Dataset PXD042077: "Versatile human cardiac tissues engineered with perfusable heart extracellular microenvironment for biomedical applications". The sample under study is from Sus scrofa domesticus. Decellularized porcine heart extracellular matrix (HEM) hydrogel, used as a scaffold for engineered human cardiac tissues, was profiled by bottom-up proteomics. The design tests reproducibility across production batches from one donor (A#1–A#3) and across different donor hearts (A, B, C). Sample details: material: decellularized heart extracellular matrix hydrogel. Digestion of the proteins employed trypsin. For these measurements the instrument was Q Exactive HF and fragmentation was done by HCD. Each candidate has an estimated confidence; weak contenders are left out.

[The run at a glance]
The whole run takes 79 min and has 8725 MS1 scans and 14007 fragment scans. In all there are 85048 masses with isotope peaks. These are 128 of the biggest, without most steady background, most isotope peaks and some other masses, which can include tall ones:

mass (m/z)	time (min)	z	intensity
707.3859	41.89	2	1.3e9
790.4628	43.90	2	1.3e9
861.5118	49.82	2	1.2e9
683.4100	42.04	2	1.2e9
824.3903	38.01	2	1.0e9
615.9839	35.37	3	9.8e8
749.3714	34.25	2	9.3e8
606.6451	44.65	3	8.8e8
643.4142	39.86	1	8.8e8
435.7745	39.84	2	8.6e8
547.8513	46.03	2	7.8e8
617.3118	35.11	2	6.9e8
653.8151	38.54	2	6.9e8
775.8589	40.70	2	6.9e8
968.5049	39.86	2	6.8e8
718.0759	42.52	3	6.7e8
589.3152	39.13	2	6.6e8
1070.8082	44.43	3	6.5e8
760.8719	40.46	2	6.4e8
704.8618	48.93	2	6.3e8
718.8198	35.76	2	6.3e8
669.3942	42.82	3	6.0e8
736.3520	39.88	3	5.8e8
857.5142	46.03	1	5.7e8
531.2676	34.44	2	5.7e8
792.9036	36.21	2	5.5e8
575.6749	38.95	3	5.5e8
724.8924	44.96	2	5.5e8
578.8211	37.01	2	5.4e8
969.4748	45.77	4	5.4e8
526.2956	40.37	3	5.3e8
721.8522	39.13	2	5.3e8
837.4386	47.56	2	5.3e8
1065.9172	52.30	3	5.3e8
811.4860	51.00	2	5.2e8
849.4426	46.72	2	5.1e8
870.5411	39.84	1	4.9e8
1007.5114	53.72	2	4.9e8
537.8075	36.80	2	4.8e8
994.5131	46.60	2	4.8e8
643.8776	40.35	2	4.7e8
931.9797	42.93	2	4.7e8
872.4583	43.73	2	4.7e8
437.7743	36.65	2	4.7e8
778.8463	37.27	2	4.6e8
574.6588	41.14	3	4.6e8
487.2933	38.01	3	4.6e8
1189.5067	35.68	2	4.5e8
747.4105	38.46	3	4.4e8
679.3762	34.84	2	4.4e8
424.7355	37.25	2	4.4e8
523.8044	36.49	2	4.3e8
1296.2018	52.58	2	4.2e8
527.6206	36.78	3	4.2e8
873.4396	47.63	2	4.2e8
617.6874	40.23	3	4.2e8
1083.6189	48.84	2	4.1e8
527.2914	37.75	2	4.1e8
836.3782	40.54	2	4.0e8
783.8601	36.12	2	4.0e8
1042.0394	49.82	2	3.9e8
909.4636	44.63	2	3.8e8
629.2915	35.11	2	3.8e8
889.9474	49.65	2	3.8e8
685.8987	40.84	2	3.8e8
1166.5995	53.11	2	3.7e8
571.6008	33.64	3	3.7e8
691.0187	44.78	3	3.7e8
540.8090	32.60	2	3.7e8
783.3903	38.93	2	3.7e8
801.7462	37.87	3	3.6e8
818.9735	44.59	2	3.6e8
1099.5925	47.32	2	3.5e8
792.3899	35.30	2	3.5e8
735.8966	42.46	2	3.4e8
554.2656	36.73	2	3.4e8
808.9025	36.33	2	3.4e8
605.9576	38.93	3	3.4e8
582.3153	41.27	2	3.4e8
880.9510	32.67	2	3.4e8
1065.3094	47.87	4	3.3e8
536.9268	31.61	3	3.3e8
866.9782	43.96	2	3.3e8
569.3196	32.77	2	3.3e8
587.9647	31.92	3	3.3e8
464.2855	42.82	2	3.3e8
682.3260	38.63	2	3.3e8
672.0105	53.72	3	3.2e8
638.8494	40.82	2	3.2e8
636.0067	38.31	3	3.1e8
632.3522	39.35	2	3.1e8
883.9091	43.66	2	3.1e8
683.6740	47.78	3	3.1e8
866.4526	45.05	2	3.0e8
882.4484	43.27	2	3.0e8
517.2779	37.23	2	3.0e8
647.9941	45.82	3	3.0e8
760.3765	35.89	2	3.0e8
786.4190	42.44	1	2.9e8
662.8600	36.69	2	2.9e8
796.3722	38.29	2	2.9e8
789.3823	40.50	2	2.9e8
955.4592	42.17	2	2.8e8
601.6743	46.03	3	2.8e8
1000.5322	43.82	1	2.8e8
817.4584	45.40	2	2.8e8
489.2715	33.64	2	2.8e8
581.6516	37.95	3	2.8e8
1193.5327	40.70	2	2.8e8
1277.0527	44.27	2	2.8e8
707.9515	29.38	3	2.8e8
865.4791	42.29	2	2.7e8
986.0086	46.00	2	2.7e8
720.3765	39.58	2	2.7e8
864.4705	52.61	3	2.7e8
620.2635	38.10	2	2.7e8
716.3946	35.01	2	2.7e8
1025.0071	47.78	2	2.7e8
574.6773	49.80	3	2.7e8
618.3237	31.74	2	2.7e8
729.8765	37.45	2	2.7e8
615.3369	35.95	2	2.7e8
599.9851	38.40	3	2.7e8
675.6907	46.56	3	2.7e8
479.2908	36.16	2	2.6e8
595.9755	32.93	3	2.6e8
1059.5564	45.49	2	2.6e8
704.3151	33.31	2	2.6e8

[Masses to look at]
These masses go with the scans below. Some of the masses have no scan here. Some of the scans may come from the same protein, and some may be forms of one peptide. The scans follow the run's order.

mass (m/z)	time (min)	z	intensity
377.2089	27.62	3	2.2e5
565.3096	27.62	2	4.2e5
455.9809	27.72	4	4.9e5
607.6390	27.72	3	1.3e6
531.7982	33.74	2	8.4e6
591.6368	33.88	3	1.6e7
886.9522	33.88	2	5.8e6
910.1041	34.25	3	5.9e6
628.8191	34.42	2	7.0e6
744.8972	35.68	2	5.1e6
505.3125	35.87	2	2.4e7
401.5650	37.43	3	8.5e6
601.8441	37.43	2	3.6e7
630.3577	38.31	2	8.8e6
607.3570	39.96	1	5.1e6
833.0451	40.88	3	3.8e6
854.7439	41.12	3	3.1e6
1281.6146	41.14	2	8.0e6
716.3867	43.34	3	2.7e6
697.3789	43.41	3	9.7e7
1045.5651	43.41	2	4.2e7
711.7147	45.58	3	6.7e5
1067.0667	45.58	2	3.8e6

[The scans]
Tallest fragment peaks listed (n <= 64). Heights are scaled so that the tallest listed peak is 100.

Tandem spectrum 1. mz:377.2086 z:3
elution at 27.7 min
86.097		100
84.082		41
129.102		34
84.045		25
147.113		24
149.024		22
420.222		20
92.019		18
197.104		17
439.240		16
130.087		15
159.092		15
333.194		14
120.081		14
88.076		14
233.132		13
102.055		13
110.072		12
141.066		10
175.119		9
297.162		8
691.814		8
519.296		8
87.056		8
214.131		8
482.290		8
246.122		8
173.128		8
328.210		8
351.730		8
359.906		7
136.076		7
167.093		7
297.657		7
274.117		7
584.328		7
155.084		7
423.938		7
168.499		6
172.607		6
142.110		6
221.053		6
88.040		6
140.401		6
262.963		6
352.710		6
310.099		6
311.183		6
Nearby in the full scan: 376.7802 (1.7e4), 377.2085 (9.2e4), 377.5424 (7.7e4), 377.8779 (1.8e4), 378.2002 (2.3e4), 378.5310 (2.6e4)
Annotation:
147.11: y1 +K
333.19: y2 +W
420.22: y3 +S
519.30: y4 +V
214.13: b2 +GR
311.18: b3 +P
439.24: b4 +Q
129.10: y1-18
130.09: y1-17
197.10: b2-17
297.16: b6-18(2+)
297.66: b6-17(2+)
84.05: immonium Q-17
84.08: immonium K-17
159.09: immonium W
Peptide: GRPQATVSWK
Confidence: almost certain
Also possible: none
Source protein: Titin (A0A8D0P1X1)

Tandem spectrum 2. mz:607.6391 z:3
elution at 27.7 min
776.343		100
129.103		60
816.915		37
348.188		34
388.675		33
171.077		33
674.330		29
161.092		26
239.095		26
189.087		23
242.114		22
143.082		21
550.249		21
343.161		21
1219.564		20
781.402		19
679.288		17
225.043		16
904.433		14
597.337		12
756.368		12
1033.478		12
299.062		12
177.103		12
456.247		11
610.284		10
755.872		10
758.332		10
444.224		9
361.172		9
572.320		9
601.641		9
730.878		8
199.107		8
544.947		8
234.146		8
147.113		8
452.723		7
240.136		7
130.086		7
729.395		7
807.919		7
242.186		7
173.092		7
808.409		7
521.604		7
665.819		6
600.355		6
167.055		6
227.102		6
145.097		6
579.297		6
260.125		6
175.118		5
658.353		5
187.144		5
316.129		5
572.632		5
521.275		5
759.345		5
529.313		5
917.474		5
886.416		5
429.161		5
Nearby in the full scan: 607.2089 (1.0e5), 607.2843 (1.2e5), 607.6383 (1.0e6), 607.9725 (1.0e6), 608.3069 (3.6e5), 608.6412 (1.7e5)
Annotation:
147.11: y1 +K
234.15: y2 +S
348.19: y4 +GG
550.25: y6 +SD
679.29: y7 +E
776.34: y8 +P
388.68: y8(2+)
904.43: y9 +K
452.72: y9(2+)
1033.48: y10 +E
1219.56: y11 +W
610.28: y11(2+)
674.33: y12(2+) +K
730.88: y13(2+) +I
781.40: y14(2+) +T
816.92: y15(2+) +A
544.95: y15(3+)
189.09: b2 +ST
260.13: b3 +A
361.17: b4 +T
917.47: b8
129.10: y1-18
130.09: y1-17
758.33: y8-18
886.42: y9-18
665.82: y12-17(2+)
807.92: y15-18(2+)
808.41: y15-17(2+)
171.08: b2-18
242.11: b3-18
343.16: b4-18
456.25: b5-18
161.09: a2
601.64: prec-18(3+)
145.10: internal TA-28
173.09: internal TA
199.11: internal PE-28
227.10: internal PE
242.19: internal IK
316.13: internal WE
429.16: internal PESD
444.22: internal KWE
529.31: internal TIKW
572.32: internal KWEK
Peptide: STATIKWEKPESDGGSK
Confidence: almost certain
Also possible: none
Source protein: Titin (A0A8D0P1X1)

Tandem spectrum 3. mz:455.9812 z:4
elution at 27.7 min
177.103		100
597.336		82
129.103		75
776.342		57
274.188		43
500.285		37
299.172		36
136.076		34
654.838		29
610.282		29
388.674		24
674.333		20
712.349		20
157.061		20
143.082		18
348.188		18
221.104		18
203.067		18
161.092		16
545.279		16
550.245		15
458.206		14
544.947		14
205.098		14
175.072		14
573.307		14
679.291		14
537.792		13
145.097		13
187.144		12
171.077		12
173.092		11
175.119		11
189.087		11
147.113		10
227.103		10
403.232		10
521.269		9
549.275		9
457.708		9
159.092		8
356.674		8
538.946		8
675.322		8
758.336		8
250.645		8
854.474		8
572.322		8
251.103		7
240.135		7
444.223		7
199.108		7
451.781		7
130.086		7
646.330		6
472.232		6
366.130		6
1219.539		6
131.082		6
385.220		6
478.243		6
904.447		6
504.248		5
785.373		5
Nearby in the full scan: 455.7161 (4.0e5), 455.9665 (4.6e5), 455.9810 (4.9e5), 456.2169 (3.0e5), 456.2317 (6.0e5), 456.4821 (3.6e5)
The same neutral mass as scan 2, at another charge and at about the same time. Recurring here: that scan's y6, y7, y8, y8(2+), y9, y11(2+), y12(2+) and y15(3+).
Annotation:
147.11: y1 +K
348.19: y4 +GGS
550.25: y6 +SD
679.29: y7 +E
776.34: y8 +P
388.67: y8(2+)
904.45: y9 +K
610.28: y11(2+) +WE
674.33: y12(2+) +K
521.27: y14(3+) +TI
544.95: y15(3+) +A
189.09: b2 +ST
129.10: y1-18
130.09: y1-17
758.34: y8-18
171.08: b2-18
785.37: b15-18(2+)
161.09: a2
444.22: internal KWE
572.32: internal KWEK
159.09: immonium W
545.28: y15(3+) isotope
Peptide: STATIKWEKPESDGGSK
Confidence: almost certain
Also possible: none
Source protein: Titin (A0A8D0P1X1)

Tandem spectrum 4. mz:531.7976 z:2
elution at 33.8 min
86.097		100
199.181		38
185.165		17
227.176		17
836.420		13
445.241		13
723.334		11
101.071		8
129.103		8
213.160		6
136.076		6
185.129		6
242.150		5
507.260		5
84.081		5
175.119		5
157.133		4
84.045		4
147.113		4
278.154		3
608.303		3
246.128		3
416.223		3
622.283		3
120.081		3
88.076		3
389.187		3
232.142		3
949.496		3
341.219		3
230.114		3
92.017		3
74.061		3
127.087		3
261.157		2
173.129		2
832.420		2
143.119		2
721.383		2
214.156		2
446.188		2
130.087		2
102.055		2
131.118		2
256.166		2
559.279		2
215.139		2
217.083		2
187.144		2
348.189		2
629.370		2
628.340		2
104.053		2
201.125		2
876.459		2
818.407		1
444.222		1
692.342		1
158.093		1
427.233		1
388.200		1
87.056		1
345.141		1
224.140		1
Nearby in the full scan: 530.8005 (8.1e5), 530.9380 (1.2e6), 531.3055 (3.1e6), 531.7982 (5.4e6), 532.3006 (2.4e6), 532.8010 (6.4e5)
Annotation:
147.11: y1 +K
278.15: y2 +M
507.26: y4 +TQ
622.28: y5 +D
723.33: y6 +T
836.42: y7 +I
949.50: y8 +L
227.18: b2 +IL
129.10: y1-18
130.09: y1-17
388.20: y3-18
389.19: y3-17
818.41: y7-18
199.18: a2
187.14: internal IT-28
215.14: internal IT
217.08: internal TD
230.11: internal TQ
345.14: internal DTQ
446.19: internal TDTQ
74.06: immonium T
84.05: immonium Q-17
84.08: immonium K-17
86.10: immonium L/I
101.07: immonium Q
104.05: immonium M
Peptide: ILITDTQMK
Confidence: almost certain
Also possible: none
Source protein: Titin (A0A8D0P1X1)

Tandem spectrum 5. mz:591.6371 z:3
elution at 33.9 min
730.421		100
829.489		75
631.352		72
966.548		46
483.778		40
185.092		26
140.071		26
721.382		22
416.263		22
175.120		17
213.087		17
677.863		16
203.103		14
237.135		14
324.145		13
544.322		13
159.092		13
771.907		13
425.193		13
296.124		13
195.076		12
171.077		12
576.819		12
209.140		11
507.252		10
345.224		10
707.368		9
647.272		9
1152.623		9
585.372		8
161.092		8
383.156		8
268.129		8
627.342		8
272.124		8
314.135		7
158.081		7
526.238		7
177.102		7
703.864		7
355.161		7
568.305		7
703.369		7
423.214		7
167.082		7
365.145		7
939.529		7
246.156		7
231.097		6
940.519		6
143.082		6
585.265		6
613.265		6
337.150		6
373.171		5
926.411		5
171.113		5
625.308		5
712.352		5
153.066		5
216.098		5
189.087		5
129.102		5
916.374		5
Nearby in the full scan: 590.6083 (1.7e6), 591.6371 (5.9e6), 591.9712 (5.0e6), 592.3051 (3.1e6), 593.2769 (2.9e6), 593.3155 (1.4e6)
Annotation:
175.12: y1 +R
246.16: y2 +A
345.22: y3 +V
416.26: y4 +A
544.32: y5 +Q
631.35: y6 +S
730.42: y7 +V
829.49: y8 +V
966.55: y9 +H
483.78: y9(2+)
1152.62: y10 +W
576.82: y10(2+)
627.34: y11(2+) +T
677.86: y12(2+) +T
721.38: y13(2+) +S
771.91: y14(2+) +T
231.10: b2 +ET
568.31: y10-17(2+)
213.09: b2-18
314.14: b3-18
203.10: a2
161.09: internal TS-28
171.08: internal TS-18
171.11: internal AV
189.09: internal TS
209.14: internal HV-28
216.10: internal SQ
237.14: internal HV
324.15: internal WH
423.21: internal WHV
425.19: internal TWH
526.24: internal TTWH
159.09: immonium W
Peptide: ETTSTTWHVVSQAVAR
Confidence: almost certain
Also possible: none
Source protein: Titin (A0A8D0P1X1)

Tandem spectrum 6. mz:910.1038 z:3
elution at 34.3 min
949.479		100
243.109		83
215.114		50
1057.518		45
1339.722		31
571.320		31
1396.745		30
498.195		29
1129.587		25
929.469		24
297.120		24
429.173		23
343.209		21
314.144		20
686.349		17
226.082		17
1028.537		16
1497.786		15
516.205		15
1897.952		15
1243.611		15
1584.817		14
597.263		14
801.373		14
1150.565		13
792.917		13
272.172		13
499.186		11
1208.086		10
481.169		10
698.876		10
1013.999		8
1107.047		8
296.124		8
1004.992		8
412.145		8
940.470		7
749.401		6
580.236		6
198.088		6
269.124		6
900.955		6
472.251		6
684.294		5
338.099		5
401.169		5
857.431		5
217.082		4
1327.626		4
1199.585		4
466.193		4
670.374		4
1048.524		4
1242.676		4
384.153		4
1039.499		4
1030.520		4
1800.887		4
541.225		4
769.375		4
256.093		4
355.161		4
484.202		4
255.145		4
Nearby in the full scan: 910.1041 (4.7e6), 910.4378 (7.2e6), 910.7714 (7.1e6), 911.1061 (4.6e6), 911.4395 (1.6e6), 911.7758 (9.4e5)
Annotation:
272.17: y2 +PR
343.21: y3 +A
472.25: y4 +E
571.32: y5 +V
686.35: y6 +D
801.37: y7 +D
929.47: y8 +K
1028.54: y9 +V
1129.59: y10 +T
1242.68: y11 +I
1339.72: y12 +P
1396.75: y13 +G
698.88: y13(2+)
1497.79: y14 +T
749.40: y14(2+)
1584.82: y15 +S
792.92: y15(2+)
857.43: y16(2+) +E
1800.89: y17 +S
900.96: y17(2+)
1897.95: y18 +P
949.48: y18(2+)
1014.00: y19(2+) +E
1057.52: y20(2+) +S
1107.05: y21(2+) +V
1150.57: y22(2+) +S
1208.09: y23(2+) +D
1243.61: y24(2+) +A
243.11: b2 +(cam)-NA
314.14: b3 +A
429.17: b4 +D
516.21: b5 +S
255.15: y2-17
940.47: y18-18(2+)
1004.99: y19-18(2+)
226.08: b2-17
297.12: b3-17
412.15: b4-17
498.20: b5-18
597.26: b6-18
684.29: b7-18
215.11: a2
217.08: internal SE
401.17: internal SEPS
Peptide: (cam)-NAADSVSEPSESTGPITVKDDVEAPR
Confidence: more likely than not
Also possible: none
Source protein: Titin (A0A8D0P1X1), if the peptide is right

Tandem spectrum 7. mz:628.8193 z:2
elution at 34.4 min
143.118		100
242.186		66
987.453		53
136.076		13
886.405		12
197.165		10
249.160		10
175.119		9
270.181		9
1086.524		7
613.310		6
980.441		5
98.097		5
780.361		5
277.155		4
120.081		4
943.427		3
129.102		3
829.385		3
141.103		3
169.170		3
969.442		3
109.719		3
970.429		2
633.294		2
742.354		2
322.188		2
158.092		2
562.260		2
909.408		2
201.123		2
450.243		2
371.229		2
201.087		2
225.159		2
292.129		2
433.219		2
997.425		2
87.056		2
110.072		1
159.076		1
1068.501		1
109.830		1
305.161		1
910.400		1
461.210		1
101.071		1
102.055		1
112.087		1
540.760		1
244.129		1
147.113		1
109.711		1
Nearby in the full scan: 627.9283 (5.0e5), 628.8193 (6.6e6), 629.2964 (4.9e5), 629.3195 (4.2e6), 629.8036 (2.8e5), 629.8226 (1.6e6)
Annotation:
175.12: y1 +R
322.19: y2 +F
450.24: y3 +Q
613.31: y4 +Y
742.35: y5 +E
829.39: y6 +S
886.41: y7 +G
987.45: y8 +T
1086.52: y9 +V
270.18: b2 +(cam)-LV
371.23: b3 +T
158.09: y1-17
305.16: y2-17
433.22: y3-17
969.44: y8-18
970.43: y8-17
143.12: a1
242.19: a2
159.08: internal TG
201.12: internal VT
292.13: internal YQ
101.07: immonium Q
102.06: immonium E
112.09: immonium R-17
120.08: immonium F
136.08: immonium Y
Peptide: (cam)-LVTGSEYQFR
Confidence: highly likely
Also possible: none
Source protein: Titin (A0A8D0P1X1)

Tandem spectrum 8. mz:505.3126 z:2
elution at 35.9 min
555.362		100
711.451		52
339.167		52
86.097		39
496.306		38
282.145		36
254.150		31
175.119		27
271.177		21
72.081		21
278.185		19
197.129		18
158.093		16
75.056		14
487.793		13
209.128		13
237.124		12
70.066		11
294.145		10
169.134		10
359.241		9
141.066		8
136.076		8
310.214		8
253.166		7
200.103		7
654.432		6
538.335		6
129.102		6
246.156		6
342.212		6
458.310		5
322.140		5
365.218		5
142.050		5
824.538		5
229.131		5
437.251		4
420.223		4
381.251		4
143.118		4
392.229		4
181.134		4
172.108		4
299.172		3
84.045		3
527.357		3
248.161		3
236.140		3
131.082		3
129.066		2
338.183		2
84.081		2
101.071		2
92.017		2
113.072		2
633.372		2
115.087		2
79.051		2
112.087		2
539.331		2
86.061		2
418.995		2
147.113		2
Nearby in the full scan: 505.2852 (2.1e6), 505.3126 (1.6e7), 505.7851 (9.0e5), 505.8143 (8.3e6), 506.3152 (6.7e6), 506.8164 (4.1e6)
Annotation:
175.12: y1 +R
246.16: y2 +A
359.24: y3 +I
458.31: y4 +V
555.36: y5 +P
278.19: y5(2+)
654.43: y6 +V
711.45: y7 +G
824.54: y8 +L
299.17: b2 +(cam)-QL
229.13: y2-17
342.21: y3-17
538.34: y5-17
282.15: b2-17
338.18: b3-18
339.17: b3-17
437.25: b4-18
633.37: b6-18
158.09: a1
271.18: a2
496.31: prec-18(2+)
169.13: internal VP-28
197.13: internal VP
254.15: internal GVP
310.21: internal PVI
381.25: internal PVIA
70.07: immonium P
72.08: immonium V
84.05: immonium Q-17
86.10: immonium L/I
101.07: immonium Q
112.09: immonium R-17
Peptide: (cam)-QLGVPVIAR
Confidence: more likely than not
Also possible: none
Source protein: Titin (A0A8D0P1X1), if the peptide is right

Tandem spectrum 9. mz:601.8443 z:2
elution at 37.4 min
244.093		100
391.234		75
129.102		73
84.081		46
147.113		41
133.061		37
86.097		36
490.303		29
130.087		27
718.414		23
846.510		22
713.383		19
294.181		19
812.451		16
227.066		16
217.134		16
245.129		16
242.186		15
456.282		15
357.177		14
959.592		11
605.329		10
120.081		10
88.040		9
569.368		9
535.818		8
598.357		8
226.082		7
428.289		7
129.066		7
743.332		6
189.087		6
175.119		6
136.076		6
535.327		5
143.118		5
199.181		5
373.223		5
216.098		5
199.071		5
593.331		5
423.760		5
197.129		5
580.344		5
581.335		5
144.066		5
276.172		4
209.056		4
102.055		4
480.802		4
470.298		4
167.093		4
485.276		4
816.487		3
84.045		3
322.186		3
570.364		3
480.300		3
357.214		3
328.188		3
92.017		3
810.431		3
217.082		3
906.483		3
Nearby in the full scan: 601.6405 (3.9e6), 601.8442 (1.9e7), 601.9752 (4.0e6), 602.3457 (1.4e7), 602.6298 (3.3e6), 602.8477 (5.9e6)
Annotation:
147.11: y1 +K
294.18: y2 +F
391.23: y3 +P
490.30: y4 +V
605.33: y5 +D
718.41: y6 +I
846.51: y7 +K
423.76: y7(2+)
959.59: y8 +L
480.30: y8(2+)
244.09: b2 +DQ
357.18: b3 +L
485.28: b4 +K
598.36: b5 +I
713.38: b6 +D
812.45: b7 +V
129.10: y1-18
130.09: y1-17
276.17: y2-18
373.22: y3-18
535.33: y9-18(2+)
535.82: y9-17(2+)
226.08: b2-18
227.07: b2-17
580.34: b5-18
581.34: b5-17
88.04: a1
216.10: a2
570.36: a5
593.33: prec-17(2+)
197.13: internal VP
217.13: internal PF-28
242.19: internal LK
245.13: internal PF
328.19: internal IDV
357.21: internal KID
456.28: internal KIDV
470.30: internal LKID
84.05: immonium Q-17
84.08: immonium K-17
86.10: immonium L/I
120.08: immonium F
Peptide: DQLKIDVPFK
Confidence: almost certain
Also possible: none
Source protein: Titin (A0A8D0P1X1)

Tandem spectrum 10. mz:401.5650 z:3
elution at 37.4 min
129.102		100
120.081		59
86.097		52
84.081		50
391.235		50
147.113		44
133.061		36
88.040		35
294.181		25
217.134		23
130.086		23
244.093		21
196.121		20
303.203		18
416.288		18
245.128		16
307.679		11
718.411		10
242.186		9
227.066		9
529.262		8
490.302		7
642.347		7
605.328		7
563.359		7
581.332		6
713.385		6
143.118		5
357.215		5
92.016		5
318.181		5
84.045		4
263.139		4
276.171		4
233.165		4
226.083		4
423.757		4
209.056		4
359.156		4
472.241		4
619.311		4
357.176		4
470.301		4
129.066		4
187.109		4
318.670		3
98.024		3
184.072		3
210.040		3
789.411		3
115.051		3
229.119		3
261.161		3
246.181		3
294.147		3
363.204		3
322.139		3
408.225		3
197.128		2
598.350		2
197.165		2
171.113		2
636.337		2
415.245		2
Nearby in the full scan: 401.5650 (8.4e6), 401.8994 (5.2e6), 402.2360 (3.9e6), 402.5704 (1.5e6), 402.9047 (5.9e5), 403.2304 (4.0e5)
Same neutral mass as scan 9, in a different charge state and at about the same time. The peaks in common include scan 9's b6, y1, y2, y3, y4, y5, y6 and y7(2+).
Annotation:
147.11: y1 +K
294.18: y2 +F
391.24: y3 +P
196.12: y3(2+)
490.30: y4 +V
605.33: y5 +D
718.41: y6 +I
423.76: y7(2+) +K
244.09: b2 +DQ
357.18: b3 +L
598.35: b5 +KI
713.39: b6 +D
129.10: y1-18
130.09: y1-17
276.17: y2-18
415.25: y7-17(2+)
226.08: b2-18
227.07: b2-17
581.33: b5-17
88.04: a1
197.13: internal VP
217.13: internal PF-28
229.12: internal ID
242.19: internal LK
245.13: internal PF
357.22: internal KID
470.30: internal LKID
84.05: immonium Q-17
84.08: immonium K-17
86.10: immonium L/I
120.08: immonium F
Peptide: DQLKIDVPFK
Confidence: almost certain
Also possible: none
Source protein: Titin (A0A8D0P1X1)

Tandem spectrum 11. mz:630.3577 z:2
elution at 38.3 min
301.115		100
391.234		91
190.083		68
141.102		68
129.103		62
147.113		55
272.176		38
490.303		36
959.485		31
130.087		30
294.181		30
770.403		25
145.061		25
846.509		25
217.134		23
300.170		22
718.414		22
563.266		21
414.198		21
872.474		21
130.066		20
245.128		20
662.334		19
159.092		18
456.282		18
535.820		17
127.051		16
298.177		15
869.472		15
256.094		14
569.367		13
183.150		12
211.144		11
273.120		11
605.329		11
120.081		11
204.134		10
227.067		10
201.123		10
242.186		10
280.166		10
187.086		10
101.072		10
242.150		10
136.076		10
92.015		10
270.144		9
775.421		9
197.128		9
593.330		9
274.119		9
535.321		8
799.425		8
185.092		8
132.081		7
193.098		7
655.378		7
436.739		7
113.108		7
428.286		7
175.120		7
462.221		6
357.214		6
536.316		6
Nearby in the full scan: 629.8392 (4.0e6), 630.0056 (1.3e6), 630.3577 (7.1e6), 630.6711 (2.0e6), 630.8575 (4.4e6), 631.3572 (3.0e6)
Compared with scan 9, this peptide measures about 57.03 Da heavier. Shared peaks include that scan's y1, y2, y3, y4, y5, y6 and y7. Shifted by that mass: that scan's b2 to 301.12, b3 to 414.20, b5 to 655.38, b6 to 770.40, b7 to 869.47.
Annotation:
147.11: y1 +K
294.18: y2 +F
391.23: y3 +P
490.30: y4 +V
605.33: y5 +D
718.41: y6 +I
846.51: y7 +K
301.12: b2 +(cam)-DQ
414.20: b3 +L
655.38: b5 +KI
770.40: b6 +D
869.47: b7 +V
129.10: y1-18
130.09: y1-17
535.32: y9-18(2+)
535.82: y9-17(2+)
145.06: a1
273.12: a2
197.13: internal VP
217.13: internal PF-28
242.15: internal QL
242.19: internal LK
245.13: internal PF
357.21: internal KID
456.28: internal KIDV
101.07: immonium Q
120.08: immonium F
Peptide: (cam)-DQLKIDVPFK
Confidence: more likely than not
Also possible: none
Source protein: Titin (A0A8D0P1X1), if the peptide is right

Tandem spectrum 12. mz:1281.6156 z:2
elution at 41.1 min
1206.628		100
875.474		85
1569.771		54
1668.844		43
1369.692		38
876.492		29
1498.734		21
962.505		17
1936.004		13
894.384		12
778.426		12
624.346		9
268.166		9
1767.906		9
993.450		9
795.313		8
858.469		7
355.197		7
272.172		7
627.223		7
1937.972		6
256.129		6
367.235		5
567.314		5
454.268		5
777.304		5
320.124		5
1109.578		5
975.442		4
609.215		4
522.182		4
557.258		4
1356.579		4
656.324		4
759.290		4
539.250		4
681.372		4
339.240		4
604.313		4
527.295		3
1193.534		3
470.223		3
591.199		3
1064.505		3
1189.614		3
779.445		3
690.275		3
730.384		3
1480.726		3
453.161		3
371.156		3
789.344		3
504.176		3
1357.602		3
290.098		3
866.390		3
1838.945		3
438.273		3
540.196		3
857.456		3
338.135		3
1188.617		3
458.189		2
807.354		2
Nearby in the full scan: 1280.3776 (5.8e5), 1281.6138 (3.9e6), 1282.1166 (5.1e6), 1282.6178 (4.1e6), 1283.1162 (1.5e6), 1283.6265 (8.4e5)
Annotation:
272.17: y2 +PR
527.30: y5 +PGT
624.35: y6 +P
681.37: y7 +G
778.43: y8 +P
875.47: y9 +P
962.51: y10 +S
1109.58: y11 +F
1206.63: y12 +P
1369.69: y13 +Y
1498.73: y14 +E
1569.77: y15 +A
1668.84: y16 +V
1767.91: y17 +V
1838.95: y18 +A
1936.00: y19 +P
338.14: b3 +SSY
540.20: b5 +SD
627.22: b6 +S
795.31: b8 +PA
894.38: b9 +V
993.45: b10 +V
1193.53: b12 +AE
857.46: y9-18
1188.62: y12-18
1480.73: y14-18
320.12: b3-18
522.18: b5-18
609.22: b6-18
777.30: b8-18
975.44: b10-18
866.39: a9
256.13: internal SPA
268.17: internal PAV
290.10: internal SDS
355.20: internal SPAV
367.24: internal PAVV
371.16: internal DSPA
438.27: internal PAVVA
453.16: internal SYSD
567.31: internal PAVVAE
1189.61: y12-18 isotope
Peptide: SSYSDSPAVVAEYPFSPPGPPGTPR
Confidence: almost certain
Also possible: none
Source protein: Titin (A0A8D0P1X1)

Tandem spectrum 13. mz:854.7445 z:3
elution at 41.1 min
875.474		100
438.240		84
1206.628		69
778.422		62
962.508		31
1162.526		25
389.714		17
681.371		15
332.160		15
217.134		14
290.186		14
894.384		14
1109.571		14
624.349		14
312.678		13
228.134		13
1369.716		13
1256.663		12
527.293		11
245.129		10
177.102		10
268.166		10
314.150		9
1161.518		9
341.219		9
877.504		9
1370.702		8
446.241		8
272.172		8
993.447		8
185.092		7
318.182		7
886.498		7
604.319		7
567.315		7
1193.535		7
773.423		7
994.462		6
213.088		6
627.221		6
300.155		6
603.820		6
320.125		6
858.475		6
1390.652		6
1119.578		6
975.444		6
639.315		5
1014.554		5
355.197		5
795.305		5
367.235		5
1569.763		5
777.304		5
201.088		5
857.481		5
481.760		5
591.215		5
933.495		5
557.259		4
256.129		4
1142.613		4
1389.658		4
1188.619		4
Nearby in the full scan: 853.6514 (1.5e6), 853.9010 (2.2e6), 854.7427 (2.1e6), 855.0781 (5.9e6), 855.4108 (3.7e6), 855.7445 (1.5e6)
The same neutral mass as scan 12, at another charge and at about the same time. The peaks in common include scan 12's y6, y7, y8, y9, y10, y11, y12 and y15.
Annotation:
272.17: y2 +PR
527.29: y5 +PGT
624.35: y6 +P
312.68: y6(2+)
681.37: y7 +G
778.42: y8 +P
389.71: y8(2+)
875.47: y9 +P
438.24: y9(2+)
962.51: y10 +S
481.76: y10(2+)
1109.57: y11 +F
1206.63: y12 +P
603.82: y12(2+)
1569.76: y15 +AEY
627.22: b6
795.31: b8 +PA
894.38: b9 +V
993.45: b10 +V
1193.54: b12 +AE
1188.62: y12-18
320.13: b3-18
777.30: b8-18
975.44: b10-18
185.09: internal SP
201.09: internal AE
217.13: internal PF-28
245.13: internal PF
256.13: internal SPA
268.17: internal PAV
300.16: internal VAE
314.15: internal PFS-18
332.16: internal PFS
341.22: internal AVVA
355.20: internal SPAV
367.24: internal PAVV
446.24: internal PPGPP
567.32: internal PAVVAE
604.32: y12(2+) isotope
Peptide: SSYSDSPAVVAEYPFSPPGPPGTPR
Confidence: almost certain
Also possible: none
Source protein: Titin (A0A8D0P1X1)

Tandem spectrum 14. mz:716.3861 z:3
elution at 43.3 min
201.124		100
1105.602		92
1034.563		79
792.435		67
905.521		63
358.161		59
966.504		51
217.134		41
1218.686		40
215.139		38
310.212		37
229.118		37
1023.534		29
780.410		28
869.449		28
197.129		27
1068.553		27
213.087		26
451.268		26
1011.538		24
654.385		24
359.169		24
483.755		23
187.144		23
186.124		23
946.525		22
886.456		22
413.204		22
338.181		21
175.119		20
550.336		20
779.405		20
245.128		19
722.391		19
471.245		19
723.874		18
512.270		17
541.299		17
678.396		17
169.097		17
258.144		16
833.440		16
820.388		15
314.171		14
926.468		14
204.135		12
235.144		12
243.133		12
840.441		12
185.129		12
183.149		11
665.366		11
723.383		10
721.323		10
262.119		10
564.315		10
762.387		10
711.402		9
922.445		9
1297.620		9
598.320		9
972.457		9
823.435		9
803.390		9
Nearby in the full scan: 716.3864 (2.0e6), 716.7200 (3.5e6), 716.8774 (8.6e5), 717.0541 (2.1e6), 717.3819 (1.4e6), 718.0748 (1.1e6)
Annotation: no assignments
Peptide: no reliable match

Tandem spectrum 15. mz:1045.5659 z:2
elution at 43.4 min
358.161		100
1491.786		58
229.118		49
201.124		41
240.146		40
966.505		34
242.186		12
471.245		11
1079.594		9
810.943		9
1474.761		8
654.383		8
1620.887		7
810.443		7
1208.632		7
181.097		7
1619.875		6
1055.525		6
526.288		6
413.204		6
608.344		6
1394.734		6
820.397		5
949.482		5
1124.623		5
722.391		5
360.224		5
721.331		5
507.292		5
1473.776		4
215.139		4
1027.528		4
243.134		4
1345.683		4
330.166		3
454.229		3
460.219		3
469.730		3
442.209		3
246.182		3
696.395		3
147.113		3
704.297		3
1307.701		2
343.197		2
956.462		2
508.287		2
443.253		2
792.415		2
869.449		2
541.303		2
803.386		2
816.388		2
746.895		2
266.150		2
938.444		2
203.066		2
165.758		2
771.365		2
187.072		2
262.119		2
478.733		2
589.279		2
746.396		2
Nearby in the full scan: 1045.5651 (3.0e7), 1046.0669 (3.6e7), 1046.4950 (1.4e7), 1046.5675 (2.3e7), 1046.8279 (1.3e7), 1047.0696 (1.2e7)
Annotation:
147.11: y1 +K
246.18: y2 +V
360.22: y3 +N
507.29: y4 +F
608.34: y5 +T
722.39: y6 +N
869.45: y7 +F
966.51: y8 +P
1079.59: y9 +L
1208.63: y10 +E
1307.70: y11 +V
1394.73: y12 +S
1491.79: y13 +P
746.40: y13(2+)
1619.88: y14 +K
810.44: y14(2+)
229.12: b2 +DI
358.16: b3 +E
471.25: b4 +I
696.40: b6 +KP
1124.62: b10
792.42: b14(2+)
343.20: y3-17
949.48: y8-17
1473.78: y13-18
1474.76: y13-17
201.12: a2
330.17: a3
443.25: a4
215.14: internal IE-28
242.19: internal IK
243.13: internal IE
262.12: internal FN
413.20: internal PSVE
460.22: internal PFNT
526.29: internal PSVEL
721.33: internal PFNTFN
746.90: y13(2+) isotope
810.94: y14(2+) isotope
1620.89: y14 isotope
Peptide: DIEIKPSVELPFNTFNVK
Confidence: almost certain
Also possible: none
Source protein: Titin (A0A8D0P1X1)

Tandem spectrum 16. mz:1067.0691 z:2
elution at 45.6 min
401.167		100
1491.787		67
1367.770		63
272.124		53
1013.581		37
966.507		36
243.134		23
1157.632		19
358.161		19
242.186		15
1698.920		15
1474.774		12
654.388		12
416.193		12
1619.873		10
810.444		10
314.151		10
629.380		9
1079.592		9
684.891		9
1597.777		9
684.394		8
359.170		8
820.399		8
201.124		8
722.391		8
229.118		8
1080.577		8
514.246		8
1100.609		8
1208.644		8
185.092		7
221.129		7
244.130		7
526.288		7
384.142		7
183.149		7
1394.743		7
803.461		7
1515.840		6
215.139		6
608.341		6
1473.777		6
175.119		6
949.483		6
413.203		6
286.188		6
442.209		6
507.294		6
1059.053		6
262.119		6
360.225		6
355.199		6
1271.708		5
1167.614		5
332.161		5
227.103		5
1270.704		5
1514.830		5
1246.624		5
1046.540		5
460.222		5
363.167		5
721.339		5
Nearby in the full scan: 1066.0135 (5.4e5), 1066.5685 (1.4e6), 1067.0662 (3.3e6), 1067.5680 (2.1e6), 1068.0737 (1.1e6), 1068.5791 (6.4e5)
Compared with scan 15, the neutral mass is about 43.01 Da heavier. Shared peaks include that scan's y6, y8, y9, y10, y12, y13, y14 and y14(2+). Moved by the same mass: scan 15's b2 to 272.12, b3 to 401.17, b4 to 514.25.
Annotation:
360.23: y3 +NVK
507.29: y4 +F
608.34: y5 +T
722.39: y6 +N
966.51: y8 +PF
1079.59: y9 +L
1208.64: y10 +E
1394.74: y12 +SV
1491.79: y13 +P
1619.87: y14 +K
810.44: y14(2+)
272.12: b2 +(carb)-DI
401.17: b3 +E
514.25: b4 +I
949.48: y8-17
1473.78: y13-18
1474.77: y13-17
244.13: a2
185.09: internal PS
201.12: internal VE-28
215.14: internal IE-28
229.12: internal VE
242.19: internal IK
243.13: internal IE
262.12: internal FN
359.17: internal PFN
363.17: internal FNT
413.20: internal PSVE
460.22: internal PFNT
526.29: internal PSVEL
Peptide: (carb)-DIEIKPSVELPFNTFNVK
Confidence: highly likely
Also possible: none
Source protein: Titin (A0A8D0P1X1)

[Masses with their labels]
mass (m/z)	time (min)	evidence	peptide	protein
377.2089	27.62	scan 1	GRPQATVSWK	Titin (A0A8D0P1X1)
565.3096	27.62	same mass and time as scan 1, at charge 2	GRPQATVSWK	Titin (A0A8D0P1X1)
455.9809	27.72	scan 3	STATIKWEKPESDGGSK	Titin (A0A8D0P1X1)
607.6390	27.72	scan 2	STATIKWEKPESDGGSK	Titin (A0A8D0P1X1)
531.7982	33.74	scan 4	ILITDTQMK	Titin (A0A8D0P1X1)
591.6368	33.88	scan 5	ETTSTTWHVVSQAVAR	Titin (A0A8D0P1X1)
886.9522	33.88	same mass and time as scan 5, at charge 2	ETTSTTWHVVSQAVAR	Titin (A0A8D0P1X1)
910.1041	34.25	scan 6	(cam)-NAADSVSEPSESTGPITVKDDVEAPR (uncertain)	Titin (A0A8D0P1X1), if the peptide is right
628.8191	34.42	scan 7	(cam)-LVTGSEYQFR	Titin (A0A8D0P1X1)
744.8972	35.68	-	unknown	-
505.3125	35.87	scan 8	(cam)-QLGVPVIAR (uncertain)	Titin (A0A8D0P1X1), if the peptide is right
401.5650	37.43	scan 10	DQLKIDVPFK	Titin (A0A8D0P1X1)
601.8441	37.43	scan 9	DQLKIDVPFK	Titin (A0A8D0P1X1)
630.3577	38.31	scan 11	(cam)-DQLKIDVPFK (uncertain)	Titin (A0A8D0P1X1), if the peptide is right
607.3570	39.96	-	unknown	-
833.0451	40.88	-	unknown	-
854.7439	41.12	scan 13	SSYSDSPAVVAEYPFSPPGPPGTPR	Titin (A0A8D0P1X1)
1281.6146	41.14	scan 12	SSYSDSPAVVAEYPFSPPGPPGTPR	Titin (A0A8D0P1X1)
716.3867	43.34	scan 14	unknown	-
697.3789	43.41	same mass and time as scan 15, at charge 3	DIEIKPSVELPFNTFNVK	Titin (A0A8D0P1X1)
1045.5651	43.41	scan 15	DIEIKPSVELPFNTFNVK	Titin (A0A8D0P1X1)
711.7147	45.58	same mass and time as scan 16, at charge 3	(carb)-DIEIKPSVELPFNTFNVK	Titin (A0A8D0P1X1)
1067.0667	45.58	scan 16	(carb)-DIEIKPSVELPFNTFNVK	Titin (A0A8D0P1X1)

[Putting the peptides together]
- Scans 1, 2, 3, 4, 5, 7, 9, 10, 12, 13, 15 and 16: 8 peptides of Titin (A0A8D0P1X1). These scans cover residues 18918-18934, 18998-19015, 19018-19037, 19136-19151, 19159-19168, 19178-19202 and 19247-19255 of its 27034 residues. Scans 6, 8 and 11 may belong here too.